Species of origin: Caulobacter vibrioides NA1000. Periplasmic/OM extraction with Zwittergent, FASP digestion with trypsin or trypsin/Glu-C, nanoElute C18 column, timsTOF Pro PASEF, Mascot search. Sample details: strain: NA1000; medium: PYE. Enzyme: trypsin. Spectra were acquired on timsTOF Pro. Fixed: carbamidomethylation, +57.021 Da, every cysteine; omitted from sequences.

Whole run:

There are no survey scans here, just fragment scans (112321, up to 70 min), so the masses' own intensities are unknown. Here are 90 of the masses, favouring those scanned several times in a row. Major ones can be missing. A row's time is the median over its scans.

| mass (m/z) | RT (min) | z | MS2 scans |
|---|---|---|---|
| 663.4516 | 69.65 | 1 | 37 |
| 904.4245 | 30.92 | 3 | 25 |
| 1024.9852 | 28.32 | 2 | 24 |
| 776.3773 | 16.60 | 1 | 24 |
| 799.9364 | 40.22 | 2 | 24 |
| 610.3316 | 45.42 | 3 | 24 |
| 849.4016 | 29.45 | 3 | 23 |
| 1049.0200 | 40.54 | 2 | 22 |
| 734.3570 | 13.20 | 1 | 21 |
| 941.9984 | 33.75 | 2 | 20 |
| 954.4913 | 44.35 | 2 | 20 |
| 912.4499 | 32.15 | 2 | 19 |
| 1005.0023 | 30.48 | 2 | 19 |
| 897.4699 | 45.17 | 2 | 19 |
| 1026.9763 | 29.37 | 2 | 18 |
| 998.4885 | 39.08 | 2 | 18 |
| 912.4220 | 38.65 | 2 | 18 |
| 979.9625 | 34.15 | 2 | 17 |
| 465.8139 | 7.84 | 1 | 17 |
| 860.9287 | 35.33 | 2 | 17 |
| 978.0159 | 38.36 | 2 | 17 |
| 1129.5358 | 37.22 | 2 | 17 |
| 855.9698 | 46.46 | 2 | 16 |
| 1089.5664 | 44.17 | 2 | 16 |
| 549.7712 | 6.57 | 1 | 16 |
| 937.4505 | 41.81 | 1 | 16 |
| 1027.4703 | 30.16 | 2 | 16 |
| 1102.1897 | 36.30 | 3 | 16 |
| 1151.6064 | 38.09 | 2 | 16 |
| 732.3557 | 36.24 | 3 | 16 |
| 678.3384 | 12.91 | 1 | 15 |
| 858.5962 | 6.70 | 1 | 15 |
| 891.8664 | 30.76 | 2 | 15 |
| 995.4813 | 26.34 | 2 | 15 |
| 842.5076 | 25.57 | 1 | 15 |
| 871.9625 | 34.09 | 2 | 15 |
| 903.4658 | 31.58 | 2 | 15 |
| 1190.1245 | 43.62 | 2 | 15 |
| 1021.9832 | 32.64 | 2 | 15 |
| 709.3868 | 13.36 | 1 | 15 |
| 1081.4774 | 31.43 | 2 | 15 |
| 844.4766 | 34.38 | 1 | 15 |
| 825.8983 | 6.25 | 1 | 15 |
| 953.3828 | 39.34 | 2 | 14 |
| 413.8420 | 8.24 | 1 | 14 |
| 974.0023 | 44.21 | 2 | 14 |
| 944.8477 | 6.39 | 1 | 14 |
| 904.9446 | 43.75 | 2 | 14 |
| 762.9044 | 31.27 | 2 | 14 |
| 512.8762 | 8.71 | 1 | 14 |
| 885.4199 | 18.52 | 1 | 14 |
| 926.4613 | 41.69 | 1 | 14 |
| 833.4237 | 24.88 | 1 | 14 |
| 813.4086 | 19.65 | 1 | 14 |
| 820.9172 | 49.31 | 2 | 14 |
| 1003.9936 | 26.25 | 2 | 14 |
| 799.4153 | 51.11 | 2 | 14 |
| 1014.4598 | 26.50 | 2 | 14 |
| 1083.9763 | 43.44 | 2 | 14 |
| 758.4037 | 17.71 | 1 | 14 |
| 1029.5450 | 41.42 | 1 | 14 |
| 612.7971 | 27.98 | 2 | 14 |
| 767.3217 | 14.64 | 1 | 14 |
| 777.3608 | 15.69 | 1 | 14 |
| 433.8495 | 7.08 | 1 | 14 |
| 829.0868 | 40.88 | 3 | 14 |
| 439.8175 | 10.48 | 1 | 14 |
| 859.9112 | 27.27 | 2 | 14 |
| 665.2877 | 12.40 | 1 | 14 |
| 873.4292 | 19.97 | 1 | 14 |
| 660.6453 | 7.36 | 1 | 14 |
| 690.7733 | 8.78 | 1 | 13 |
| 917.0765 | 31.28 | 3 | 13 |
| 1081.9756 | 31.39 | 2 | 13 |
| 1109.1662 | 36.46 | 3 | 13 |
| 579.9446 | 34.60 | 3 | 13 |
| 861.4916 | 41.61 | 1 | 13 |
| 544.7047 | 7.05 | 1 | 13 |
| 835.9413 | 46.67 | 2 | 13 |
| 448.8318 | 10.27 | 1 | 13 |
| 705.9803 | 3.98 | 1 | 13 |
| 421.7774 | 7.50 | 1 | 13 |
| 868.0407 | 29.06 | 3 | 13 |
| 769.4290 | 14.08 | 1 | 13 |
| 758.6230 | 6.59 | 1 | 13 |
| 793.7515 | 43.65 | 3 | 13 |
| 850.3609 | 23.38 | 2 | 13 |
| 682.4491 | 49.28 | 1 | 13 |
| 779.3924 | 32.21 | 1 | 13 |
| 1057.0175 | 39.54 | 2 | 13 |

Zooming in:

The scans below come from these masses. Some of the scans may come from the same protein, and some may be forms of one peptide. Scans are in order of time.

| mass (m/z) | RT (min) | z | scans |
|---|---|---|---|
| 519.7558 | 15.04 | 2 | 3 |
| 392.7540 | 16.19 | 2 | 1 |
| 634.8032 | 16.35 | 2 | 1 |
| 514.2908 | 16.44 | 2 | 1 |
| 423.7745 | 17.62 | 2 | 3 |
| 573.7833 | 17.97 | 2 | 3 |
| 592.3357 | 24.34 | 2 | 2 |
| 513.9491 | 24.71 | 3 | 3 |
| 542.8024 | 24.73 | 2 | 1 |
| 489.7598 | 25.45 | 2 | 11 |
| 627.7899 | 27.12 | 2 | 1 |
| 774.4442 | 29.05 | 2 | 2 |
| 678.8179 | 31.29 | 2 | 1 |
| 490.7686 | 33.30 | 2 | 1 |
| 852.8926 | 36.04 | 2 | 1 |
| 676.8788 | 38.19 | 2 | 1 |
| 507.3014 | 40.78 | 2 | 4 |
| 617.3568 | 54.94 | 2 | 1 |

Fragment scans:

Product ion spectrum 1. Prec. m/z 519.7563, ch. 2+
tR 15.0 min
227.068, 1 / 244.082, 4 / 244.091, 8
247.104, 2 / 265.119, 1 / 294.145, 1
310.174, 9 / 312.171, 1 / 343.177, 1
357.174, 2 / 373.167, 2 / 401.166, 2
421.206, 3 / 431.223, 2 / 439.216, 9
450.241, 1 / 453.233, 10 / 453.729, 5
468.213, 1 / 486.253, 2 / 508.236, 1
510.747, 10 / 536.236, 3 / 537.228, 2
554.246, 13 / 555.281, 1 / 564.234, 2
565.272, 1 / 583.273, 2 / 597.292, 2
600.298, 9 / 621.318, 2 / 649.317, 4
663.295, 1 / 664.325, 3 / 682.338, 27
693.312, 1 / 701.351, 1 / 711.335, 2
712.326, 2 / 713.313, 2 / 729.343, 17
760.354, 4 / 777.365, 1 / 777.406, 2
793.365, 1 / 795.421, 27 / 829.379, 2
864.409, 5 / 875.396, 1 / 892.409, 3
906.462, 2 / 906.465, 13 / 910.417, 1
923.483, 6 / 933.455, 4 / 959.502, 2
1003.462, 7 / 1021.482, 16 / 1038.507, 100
What each peak is: 310.174 y2 +YK | 439.216 y3 +E | 554.246 y4 +D | 682.338 y5 +K | 795.421 y6 +L | 923.483 y7 +Q | 244.091 b2 +DQ | 357.174 b3 +L | 600.298 b5 +KD | 729.343 b6 +E | 892.409 b7 +Y | 421.206 y3-18 | 536.236 y4-18 | 537.228 y4-17 | 664.325 y5-18 | 777.406 y6-18 | 906.462 y7-17 | 453.233 y7-18^2+ | 453.729 y7-17^2+ | 227.068 b2-17 | 583.273 b5-17 | 711.335 b6-18 | 712.326 b6-17 | 864.409 a7 | 510.747 precursor-18^2+ | 1038.507 precursor | 486.253 internal LKDE
Best match: DQLKDEYK (prob. 0.99)

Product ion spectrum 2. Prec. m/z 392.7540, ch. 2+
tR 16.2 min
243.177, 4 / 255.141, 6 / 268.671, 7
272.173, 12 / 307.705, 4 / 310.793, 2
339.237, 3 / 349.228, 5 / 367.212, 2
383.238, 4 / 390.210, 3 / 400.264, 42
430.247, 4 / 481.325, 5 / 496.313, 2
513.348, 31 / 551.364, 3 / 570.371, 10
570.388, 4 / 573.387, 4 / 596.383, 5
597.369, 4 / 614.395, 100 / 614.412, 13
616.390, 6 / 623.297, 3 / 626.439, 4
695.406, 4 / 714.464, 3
What each peak is: 272.173 y2 +PR | 400.264 y3 +K | 614.395 y5 +TL | 307.705 y5^2+ | 513.348 b5 | 255.141 y2-17 | 383.238 y3-17 | 596.383 y5-18 | 597.369 y5-17 | 496.313 b5-17
Best match: AVTLKPR (prob. 0.85) or something unlisted (prob. 0.15)

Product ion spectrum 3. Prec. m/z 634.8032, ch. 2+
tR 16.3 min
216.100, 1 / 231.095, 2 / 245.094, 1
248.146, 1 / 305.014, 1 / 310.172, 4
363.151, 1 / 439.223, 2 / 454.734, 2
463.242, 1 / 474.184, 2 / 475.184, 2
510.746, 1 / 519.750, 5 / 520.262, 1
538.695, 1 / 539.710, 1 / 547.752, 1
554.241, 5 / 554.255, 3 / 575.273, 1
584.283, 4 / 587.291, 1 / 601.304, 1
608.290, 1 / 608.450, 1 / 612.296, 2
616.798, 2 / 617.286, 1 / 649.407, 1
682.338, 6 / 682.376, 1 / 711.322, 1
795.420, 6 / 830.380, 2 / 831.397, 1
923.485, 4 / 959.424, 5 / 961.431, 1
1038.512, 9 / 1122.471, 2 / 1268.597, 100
Against scan 1, the neutral mass is about 230.09 Da heavier. Shared peaks include that scan's y2, y3, y4, y5, y6 and y7. Moved by the same mass: that scan's b2 to 474.184 (b4 here), b5 to 830.380 (b7 here), b6 to 959.424 (b8 here).
What each peak is: 310.172 y2 +YK | 439.223 y3 +E | 554.241 y4 +D | 682.338 y5 +K | 795.420 y6 +L | 923.485 y7 +Q | 1038.512 y8 +D | 519.750 y8^2+ | 584.283 y9^2+ +E | 231.095 b2 +TE | 474.184 b4 +DQ | 830.380 b7 +LKD | 959.424 b8 +E | 1122.471 b9 +Y | 510.746 y8-18^2+ | 575.273 y9-18^2+ | 1268.597 precursor
Best match: TEDQLKDEYK (prob. 0.99)

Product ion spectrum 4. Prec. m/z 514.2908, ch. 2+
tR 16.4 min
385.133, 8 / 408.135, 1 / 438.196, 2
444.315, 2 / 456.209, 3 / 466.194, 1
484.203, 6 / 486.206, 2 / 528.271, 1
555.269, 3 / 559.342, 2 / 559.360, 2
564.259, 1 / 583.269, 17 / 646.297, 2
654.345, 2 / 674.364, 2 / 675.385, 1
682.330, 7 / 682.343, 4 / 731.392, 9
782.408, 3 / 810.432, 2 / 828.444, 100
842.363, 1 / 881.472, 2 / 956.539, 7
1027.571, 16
What each peak is: 444.315 y4 | 559.342 y5 +D | 674.364 y6 +D | 731.392 y7 +G | 828.444 y8 +P | 956.539 y9 +K | 782.408 b8 | 881.472 b9 +V | 810.432 y8-18 | 1027.571 precursor | 385.133 internal PGDD | 484.203 internal PGDDV | 583.269 internal PGDDVV
Best match: AKPGDDVVVK (prob. 0.99)

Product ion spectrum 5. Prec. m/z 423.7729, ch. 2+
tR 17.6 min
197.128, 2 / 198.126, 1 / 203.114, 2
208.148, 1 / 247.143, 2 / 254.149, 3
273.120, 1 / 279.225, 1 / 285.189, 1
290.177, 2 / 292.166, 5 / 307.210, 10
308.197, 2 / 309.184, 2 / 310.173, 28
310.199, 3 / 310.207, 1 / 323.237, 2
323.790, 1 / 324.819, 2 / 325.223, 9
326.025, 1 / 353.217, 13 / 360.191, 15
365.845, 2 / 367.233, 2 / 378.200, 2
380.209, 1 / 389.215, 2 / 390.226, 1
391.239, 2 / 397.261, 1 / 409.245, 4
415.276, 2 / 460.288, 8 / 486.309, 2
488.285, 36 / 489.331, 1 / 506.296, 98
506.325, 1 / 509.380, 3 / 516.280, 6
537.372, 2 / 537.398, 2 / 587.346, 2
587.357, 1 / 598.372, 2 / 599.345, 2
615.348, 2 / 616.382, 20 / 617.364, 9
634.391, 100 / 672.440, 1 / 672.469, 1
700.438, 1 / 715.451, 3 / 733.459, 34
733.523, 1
What each peak is: 310.173 y2 +YK | 409.245 y3 +V | 506.296 y4 +P | 634.391 y5 +K | 733.459 y6 +V | 367.233 y6^2+ | 537.372 b5 | 700.438 b6 +Y | 292.166 y2-18 | 488.285 y4-18 | 617.364 y5-17 | 309.184 y5-17^2+ | 509.380 a5 | 672.440 a6 | 197.128 internal PV | 325.223 internal VKP | 360.191 internal PVY
Best match: LVKPVYK (prob. 0.99)

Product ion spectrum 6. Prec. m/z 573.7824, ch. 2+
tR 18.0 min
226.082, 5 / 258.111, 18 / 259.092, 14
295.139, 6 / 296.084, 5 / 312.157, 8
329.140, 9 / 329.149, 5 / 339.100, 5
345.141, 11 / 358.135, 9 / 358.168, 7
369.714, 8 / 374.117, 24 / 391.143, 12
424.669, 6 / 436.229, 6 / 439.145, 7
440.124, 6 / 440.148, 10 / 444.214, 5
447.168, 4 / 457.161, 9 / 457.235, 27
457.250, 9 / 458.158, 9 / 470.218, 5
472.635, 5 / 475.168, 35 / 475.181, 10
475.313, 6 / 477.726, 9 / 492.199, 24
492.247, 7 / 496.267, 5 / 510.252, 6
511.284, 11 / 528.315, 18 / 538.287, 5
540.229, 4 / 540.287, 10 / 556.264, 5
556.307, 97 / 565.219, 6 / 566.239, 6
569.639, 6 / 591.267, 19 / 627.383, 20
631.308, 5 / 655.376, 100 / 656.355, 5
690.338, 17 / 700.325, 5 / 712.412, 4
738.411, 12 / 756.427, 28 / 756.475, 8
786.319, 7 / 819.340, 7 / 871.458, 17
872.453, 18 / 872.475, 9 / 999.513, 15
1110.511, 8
What each peak is: 391.143 y3 +DQE | 492.199 y4 +T | 591.267 y5 +V | 690.338 y6 +V | 358.168 b3 +KND | 457.235 b4 +V | 556.307 b5 +V | 655.376 b6 +V | 756.427 b7 +T | 871.458 b8 +D | 436.229 b8^2+ | 999.513 b9 +Q | 258.111 y2-18 | 259.092 y2-17 | 374.117 y3-17 | 475.168 y4-17 | 738.411 b7-18 | 369.714 b7-18^2+ | 528.315 a5 | 627.383 a6 | 329.149 internal NDV | 345.141 internal TDQ
Best match: KNDVVVTDQE (prob. 0.99)

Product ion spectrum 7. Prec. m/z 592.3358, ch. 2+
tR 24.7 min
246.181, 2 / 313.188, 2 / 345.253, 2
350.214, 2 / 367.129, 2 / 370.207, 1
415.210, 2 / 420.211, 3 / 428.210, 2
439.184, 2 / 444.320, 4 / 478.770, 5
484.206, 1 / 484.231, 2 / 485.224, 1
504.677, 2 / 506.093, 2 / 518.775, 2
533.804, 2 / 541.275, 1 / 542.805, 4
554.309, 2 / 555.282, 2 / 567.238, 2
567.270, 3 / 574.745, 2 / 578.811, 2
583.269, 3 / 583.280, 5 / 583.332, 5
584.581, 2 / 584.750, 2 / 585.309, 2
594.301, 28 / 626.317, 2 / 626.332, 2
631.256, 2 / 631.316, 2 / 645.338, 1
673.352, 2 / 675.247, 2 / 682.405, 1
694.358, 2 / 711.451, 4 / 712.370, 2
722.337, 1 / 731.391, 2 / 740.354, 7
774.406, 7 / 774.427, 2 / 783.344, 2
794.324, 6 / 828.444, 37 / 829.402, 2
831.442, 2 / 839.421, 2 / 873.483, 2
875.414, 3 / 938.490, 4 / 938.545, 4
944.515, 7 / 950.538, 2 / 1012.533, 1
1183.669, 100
Against scan 4, the neutral mass is about 156.09 Da heavier. The peaks in common include that scan's y4, y7 and y8. Moved by the same mass: scan 4's b8 to 938.490 (b10 here).
What each peak is: 246.181 y2 +VK | 345.253 y3 +V | 444.320 y4 +V | 731.391 y7 +GDD | 828.444 y8 +P | 478.770 y9^2+ +K | 542.805 y11^2+ +GA | 740.354 b8 | 839.421 b9 +V | 420.211 b9^2+ | 938.490 b10 +V | 938.545 y9-18 | 533.804 y11-18^2+ | 722.337 b8-18 | 583.332 precursor-18^2+ | 1183.669 precursor | 583.269 internal PGDDVV
Best match: VGAKPGDDVVVK (prob. 0.99)

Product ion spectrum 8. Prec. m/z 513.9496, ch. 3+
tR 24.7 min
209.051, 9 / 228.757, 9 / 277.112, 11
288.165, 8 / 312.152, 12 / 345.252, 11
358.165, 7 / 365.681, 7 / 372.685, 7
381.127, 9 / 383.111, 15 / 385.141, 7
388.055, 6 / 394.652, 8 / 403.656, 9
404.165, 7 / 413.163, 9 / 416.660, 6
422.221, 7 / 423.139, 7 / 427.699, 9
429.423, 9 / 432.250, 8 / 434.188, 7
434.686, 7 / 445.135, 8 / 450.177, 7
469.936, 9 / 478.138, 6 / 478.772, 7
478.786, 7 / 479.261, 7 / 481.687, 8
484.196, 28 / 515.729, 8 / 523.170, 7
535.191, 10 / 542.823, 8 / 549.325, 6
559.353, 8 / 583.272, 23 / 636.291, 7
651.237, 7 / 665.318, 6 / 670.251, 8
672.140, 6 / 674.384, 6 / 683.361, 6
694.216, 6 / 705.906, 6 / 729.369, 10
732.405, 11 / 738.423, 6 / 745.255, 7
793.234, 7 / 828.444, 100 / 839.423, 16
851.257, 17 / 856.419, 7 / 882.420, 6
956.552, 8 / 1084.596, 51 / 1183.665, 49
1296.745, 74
Compared with scan 7, the neutral mass is about 356.17 Da heavier. The peaks in common include scan 7's y3, y8 and y9^2+.
What each peak is: 345.252 y3 +VVK | 559.353 y5 +DV | 674.384 y6 +D | 828.444 y8 +PG | 956.552 y9 +K | 478.772 y9^2+ | 1084.596 y11 +GA | 1183.665 y12 +V | 1296.745 y13 +L | 583.272 internal PGDDVV
Best match: DQLVGAKPGDDVVVK (prob. 0.99)

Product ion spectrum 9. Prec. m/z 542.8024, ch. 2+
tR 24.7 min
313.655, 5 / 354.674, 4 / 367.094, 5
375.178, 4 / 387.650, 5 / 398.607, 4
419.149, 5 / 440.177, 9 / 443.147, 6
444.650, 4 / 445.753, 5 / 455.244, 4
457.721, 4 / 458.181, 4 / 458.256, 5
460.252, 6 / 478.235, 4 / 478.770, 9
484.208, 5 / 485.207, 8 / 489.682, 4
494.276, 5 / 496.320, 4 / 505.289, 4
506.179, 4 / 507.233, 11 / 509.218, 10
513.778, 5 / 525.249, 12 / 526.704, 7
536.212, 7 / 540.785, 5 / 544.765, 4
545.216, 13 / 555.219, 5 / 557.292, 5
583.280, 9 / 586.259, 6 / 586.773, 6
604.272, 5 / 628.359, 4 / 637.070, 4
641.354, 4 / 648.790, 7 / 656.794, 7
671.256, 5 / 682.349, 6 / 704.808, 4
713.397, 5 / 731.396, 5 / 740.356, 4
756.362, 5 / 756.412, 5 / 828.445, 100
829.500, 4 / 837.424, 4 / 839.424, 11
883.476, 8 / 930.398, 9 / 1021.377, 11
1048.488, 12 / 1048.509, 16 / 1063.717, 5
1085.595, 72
Relative to scan 4, the neutral mass is about 57.02 Da heavier. Recurring here: scan 4's y7 and y8. Moved by the same mass: scan 4's b8 to 839.424 (b9 here).
What each peak is: 731.396 y7 | 828.445 y8 +P | 478.770 y9^2+ +K | 740.356 b8 | 839.424 b9 +V | 505.289 y10-18^2+
Best match: GAKPGDDVVVK (prob. 0.99)

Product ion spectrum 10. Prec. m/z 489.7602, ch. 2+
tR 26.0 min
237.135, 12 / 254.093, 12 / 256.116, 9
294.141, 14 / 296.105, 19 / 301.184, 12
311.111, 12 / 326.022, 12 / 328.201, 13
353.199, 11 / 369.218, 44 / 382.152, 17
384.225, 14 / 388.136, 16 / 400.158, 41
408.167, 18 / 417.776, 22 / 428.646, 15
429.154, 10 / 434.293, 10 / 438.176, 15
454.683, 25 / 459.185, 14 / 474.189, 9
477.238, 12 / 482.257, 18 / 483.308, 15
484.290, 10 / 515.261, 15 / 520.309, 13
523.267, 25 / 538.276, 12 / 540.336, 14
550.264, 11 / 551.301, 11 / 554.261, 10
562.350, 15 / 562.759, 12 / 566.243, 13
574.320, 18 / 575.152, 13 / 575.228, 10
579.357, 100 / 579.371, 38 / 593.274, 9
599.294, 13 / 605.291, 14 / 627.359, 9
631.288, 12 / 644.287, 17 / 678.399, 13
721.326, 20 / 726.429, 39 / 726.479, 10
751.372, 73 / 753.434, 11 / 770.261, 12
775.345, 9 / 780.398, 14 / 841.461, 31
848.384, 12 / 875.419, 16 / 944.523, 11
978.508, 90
What each peak is: 369.218 y3 +PPR | 579.357 y5 +PL | 726.429 y6 +F | 841.461 y7 +D | 400.158 b3 +HDF | 382.152 b3-18 | 978.508 precursor
Best match: HDFPLPPR (prob. 0.95)

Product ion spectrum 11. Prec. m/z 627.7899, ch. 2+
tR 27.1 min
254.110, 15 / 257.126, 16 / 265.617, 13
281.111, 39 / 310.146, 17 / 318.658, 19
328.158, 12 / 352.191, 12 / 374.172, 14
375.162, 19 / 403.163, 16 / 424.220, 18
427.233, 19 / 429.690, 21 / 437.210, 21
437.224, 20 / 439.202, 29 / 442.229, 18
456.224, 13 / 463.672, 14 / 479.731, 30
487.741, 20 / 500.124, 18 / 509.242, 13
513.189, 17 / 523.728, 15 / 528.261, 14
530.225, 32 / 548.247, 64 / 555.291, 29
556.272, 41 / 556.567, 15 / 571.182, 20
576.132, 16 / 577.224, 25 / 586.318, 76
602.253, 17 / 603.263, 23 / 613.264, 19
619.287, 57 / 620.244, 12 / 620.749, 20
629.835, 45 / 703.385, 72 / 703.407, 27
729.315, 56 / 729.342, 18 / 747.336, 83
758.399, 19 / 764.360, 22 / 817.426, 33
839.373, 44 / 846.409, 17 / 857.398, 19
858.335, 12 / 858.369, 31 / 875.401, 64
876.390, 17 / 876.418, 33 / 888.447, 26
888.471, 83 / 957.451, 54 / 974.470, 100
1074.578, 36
What each peak is: 281.111 y2 +FD | 548.247 b5 | 619.287 b6 +A | 747.336 b7 +Q | 875.401 b8 +Q | 974.470 b9 +V | 403.163 b4-17 | 602.253 b6-17 | 729.342 b7-18 | 857.398 b8-18 | 858.369 b8-17 | 957.451 b9-17 | 257.126 internal GAQ | 427.233 internal AQQV
Best match: QYGAQAQQVFD (prob. 0.99)

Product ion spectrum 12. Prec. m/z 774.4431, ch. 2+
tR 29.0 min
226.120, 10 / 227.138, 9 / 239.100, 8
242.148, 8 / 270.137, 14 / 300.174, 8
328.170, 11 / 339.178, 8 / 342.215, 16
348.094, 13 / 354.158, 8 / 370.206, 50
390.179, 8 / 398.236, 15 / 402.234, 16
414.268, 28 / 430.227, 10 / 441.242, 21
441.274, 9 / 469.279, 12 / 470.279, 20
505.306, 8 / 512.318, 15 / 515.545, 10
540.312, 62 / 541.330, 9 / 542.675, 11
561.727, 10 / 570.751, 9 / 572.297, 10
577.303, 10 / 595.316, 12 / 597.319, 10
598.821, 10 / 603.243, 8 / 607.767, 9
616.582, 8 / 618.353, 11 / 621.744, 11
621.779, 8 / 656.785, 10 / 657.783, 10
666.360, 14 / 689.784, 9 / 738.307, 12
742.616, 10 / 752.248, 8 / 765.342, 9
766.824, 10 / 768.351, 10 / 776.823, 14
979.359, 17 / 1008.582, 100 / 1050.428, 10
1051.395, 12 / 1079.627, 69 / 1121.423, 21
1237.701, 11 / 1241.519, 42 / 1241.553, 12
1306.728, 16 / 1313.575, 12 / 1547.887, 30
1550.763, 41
What each peak is: 414.268 y4 | 1008.582 y10 | 1079.627 y11 +A | 618.353 y13^2+ +GV | 1306.728 y14 +A | 242.148 b3 +AVA | 370.206 b5 +AG | 469.279 b6 +V | 540.312 b7 +A | 512.318 a7 | 1547.887 precursor | 595.316 internal PNALAQ
Best match: AVAAGVAPNALAQPVAK (prob. 0.65) or something unlisted (prob. 0.35)

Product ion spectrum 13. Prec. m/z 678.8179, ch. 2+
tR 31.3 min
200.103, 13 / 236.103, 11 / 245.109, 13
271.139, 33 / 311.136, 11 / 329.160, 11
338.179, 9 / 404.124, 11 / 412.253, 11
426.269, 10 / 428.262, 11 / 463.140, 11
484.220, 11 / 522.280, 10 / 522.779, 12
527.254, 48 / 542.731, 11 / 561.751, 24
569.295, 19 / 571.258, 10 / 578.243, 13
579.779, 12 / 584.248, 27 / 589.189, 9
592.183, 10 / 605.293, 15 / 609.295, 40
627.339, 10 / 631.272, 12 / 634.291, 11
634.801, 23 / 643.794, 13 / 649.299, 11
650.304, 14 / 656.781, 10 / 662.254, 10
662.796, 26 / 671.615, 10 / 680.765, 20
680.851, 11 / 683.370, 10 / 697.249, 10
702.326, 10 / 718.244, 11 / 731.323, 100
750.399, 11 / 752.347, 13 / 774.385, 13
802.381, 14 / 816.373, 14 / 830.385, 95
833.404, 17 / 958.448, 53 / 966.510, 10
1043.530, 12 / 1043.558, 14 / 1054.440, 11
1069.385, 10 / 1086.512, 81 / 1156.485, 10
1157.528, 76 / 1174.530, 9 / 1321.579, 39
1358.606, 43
What each peak is: 338.179 y2 +YR | 584.248 y4 +DM | 731.323 y5 +F | 830.385 y6 +V | 958.448 y7 +Q | 1086.512 y8 +Q | 1157.528 y9 +A | 200.103 b2 +AQ | 271.139 b3 +A | 527.254 b5 +QQ | 634.291 y10-18^2+ | 634.801 y10-17^2+ | 609.295 b6-17
Best match: AQAQQVFDMYR (prob. 0.99)

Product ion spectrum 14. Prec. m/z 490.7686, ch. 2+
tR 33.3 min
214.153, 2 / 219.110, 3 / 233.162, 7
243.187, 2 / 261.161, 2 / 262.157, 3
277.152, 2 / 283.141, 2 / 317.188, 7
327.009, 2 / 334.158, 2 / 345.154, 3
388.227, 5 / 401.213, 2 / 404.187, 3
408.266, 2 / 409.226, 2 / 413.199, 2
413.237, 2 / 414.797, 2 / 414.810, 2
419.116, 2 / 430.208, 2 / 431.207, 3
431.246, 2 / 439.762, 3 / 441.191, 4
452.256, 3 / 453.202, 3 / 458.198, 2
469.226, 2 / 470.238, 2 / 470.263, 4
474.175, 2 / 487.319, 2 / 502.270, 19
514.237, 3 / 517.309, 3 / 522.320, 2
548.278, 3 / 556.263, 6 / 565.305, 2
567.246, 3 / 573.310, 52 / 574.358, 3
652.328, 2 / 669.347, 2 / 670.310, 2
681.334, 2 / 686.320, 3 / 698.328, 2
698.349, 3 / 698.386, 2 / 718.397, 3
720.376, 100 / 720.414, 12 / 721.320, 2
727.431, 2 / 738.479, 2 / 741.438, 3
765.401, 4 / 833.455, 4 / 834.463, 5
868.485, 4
What each peak is: 317.188 y3 +AAR | 388.227 y4 +A | 502.270 y5 +N | 573.310 y6 +A | 720.376 y7 +F | 833.455 y8 +L | 261.161 b2 +FL | 233.162 a2 | 219.110 internal FA | 404.187 internal FANA
Best match: FLFANAAAR (prob. 0.99)

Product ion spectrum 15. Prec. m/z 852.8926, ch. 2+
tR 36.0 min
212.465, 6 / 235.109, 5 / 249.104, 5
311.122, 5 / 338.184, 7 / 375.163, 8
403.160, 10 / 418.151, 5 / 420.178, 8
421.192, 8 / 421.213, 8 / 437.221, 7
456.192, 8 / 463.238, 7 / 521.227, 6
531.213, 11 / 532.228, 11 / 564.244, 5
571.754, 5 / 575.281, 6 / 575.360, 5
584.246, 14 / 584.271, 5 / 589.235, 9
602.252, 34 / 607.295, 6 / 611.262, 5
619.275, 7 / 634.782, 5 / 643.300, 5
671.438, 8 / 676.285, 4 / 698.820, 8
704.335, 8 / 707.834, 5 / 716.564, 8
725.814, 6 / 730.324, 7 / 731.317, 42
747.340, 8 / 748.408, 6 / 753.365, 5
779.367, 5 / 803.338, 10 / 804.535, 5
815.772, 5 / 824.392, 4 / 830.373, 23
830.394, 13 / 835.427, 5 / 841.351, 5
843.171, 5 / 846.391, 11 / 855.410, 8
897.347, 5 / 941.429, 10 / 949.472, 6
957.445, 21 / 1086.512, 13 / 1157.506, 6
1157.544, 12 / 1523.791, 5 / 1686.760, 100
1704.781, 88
Relative to scan 13, this peptide measures about 348.15 Da heavier. The peaks in common include that scan's y2, y4, y5, y6, y8 and y9. Shifted by that mass: that scan's b3 to 619.275 (b6 here).
What each peak is: 338.184 y2 +YR | 584.246 y4 +DM | 731.317 y5 +F | 830.394 y6 +V | 1086.512 y8 +QQ | 1157.544 y9 +A | 643.300 y10^2+ +Q | 619.275 b6 | 747.340 b7 +Q | 941.429 y7-17 | 634.782 y10-17^2+ | 698.820 y12-17^2+ | 403.160 b4-17 | 531.213 b5-17 | 602.252 b6-17 | 730.324 b7-17 | 957.445 b9-17 | 1704.781 precursor
Best match: QYGAQAQQVFDMYR (prob. 0.99)

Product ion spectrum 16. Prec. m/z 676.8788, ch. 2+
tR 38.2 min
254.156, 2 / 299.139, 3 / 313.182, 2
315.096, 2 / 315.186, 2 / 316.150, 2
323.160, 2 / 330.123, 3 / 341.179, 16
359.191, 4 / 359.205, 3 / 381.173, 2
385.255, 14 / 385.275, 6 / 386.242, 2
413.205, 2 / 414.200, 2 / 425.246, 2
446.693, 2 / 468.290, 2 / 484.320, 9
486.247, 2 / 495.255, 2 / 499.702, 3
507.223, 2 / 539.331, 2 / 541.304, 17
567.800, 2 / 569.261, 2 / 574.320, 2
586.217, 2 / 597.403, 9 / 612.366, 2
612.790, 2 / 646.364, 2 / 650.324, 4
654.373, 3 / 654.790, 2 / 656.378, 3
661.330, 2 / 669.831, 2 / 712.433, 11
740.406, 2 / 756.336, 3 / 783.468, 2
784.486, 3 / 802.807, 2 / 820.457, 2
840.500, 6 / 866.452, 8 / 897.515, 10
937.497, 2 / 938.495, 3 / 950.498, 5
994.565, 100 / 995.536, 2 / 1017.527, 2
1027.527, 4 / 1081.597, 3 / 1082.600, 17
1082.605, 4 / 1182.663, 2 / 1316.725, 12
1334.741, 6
What each peak is: 385.255 y3 +PLR | 484.320 y4 +V | 597.403 y5 +L | 712.433 y6 +D | 783.468 y7 +A | 840.500 y8 +G | 897.515 y9 +G | 994.565 y10 +P | 1081.597 y11 +S | 541.304 y11^2+ | 1182.663 y12 +T | 359.191 b4 | 341.179 b4-18 | 495.255 b6-18 | 950.498 b11-18
Best match: GLTSPGGADLVPLR (prob. 0.99)

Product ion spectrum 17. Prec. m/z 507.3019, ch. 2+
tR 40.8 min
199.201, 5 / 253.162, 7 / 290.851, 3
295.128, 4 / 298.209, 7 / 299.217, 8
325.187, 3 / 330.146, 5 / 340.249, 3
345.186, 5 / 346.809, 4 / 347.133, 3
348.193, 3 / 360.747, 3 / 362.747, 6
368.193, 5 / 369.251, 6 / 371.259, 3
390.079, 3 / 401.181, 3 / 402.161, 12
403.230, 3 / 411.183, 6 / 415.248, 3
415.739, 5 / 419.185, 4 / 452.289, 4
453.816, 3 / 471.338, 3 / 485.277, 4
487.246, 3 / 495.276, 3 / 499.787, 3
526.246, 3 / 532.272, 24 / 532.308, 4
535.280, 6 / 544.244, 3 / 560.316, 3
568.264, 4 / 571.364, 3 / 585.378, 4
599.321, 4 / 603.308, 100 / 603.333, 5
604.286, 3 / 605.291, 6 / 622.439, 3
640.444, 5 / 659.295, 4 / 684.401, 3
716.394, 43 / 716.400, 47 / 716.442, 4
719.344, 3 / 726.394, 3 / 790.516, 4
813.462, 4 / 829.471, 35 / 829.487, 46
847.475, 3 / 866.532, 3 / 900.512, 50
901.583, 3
What each peak is: 419.185 y3 +RDE | 532.272 y4 +L | 603.308 y5 +A | 716.394 y6 +L | 829.471 y7 +L | 415.248 y7^2+ | 900.512 y8 +A | 298.209 b3 +LAL | 866.532 b8 | 401.181 y3-18 | 402.161 y3-17 | 369.251 internal ALLA
Best match: LALLALRDE (prob. 0.99)

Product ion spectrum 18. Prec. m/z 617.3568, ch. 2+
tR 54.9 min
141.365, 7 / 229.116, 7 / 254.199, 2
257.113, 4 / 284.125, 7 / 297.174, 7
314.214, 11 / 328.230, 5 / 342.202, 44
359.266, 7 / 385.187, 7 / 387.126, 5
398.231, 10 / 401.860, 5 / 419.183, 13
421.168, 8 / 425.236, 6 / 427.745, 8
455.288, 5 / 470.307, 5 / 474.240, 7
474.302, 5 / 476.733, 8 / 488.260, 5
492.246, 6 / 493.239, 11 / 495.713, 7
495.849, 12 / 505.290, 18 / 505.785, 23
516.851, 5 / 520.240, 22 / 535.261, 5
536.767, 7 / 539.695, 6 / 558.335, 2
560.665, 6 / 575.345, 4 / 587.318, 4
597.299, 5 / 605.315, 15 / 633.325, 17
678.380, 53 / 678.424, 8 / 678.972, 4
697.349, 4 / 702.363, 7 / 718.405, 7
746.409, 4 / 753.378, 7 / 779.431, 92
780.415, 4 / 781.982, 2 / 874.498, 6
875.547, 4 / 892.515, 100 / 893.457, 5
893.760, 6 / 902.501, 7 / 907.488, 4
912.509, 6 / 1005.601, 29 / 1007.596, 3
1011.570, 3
What each peak is: 359.266 y3 +VIK | 678.380 y6 +GFD | 779.431 y7 +T | 892.515 y8 +L | 1005.601 y9 +L | 229.116 b2 +DL | 342.202 b3 +L | 455.288 b4 +L | 874.498 y8-18
Best match: DLLLTGFDVIK (prob. 0.99)

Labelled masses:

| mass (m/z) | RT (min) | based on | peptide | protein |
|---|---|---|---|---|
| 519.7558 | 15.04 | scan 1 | DQLKDEYK | tig |
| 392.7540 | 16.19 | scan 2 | AVTLKPR | cleD |
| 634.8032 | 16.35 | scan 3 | TEDQLKDEYK | tig |
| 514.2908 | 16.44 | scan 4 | AKPGDDVVVK | tig |
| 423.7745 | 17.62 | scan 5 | LVKPVYK | tig |
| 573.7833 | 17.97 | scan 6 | KNDVVVTDQE | tig |
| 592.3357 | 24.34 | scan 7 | VGAKPGDDVVVK | tig |
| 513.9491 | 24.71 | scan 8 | DQLVGAKPGDDVVVK | tig |
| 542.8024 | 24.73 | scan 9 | GAKPGDDVVVK | tig |
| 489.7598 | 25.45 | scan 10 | HDFPLPPR | tig |
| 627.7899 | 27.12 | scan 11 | QYGAQAQQVFD | tig |
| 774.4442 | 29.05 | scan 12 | AVAAGVAPNALAQPVAK (uncertain) | phoR, if the peptide is right |
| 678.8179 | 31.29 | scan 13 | AQAQQVFDMYR | tig |
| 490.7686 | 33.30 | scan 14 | FLFANAAAR | phoR |
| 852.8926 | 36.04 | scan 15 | QYGAQAQQVFDMYR | tig |
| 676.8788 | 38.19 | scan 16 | GLTSPGGADLVPLR | hfsD |
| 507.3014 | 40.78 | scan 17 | LALLALRDE | phoR |
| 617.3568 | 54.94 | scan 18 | DLLLTGFDVIK | crbA |

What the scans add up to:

- Scans 1, 3, 4, 5, 6, 7, 8, 9, 10, 11, 13 and 15: 12 peptides of Trigger factor (tig, B8GX17). These scans cover residues 130-136, 208-222, 304-311, 341-350, 369-378 and 389-402 of its 452 residues.
- Scans 14 and 17: 2 peptides of histidine kinase (phoR, A0A0H3C6G0). These scans cover residues 111-119 and 184-192 of its 471 residues. Scan 12 may belong here too.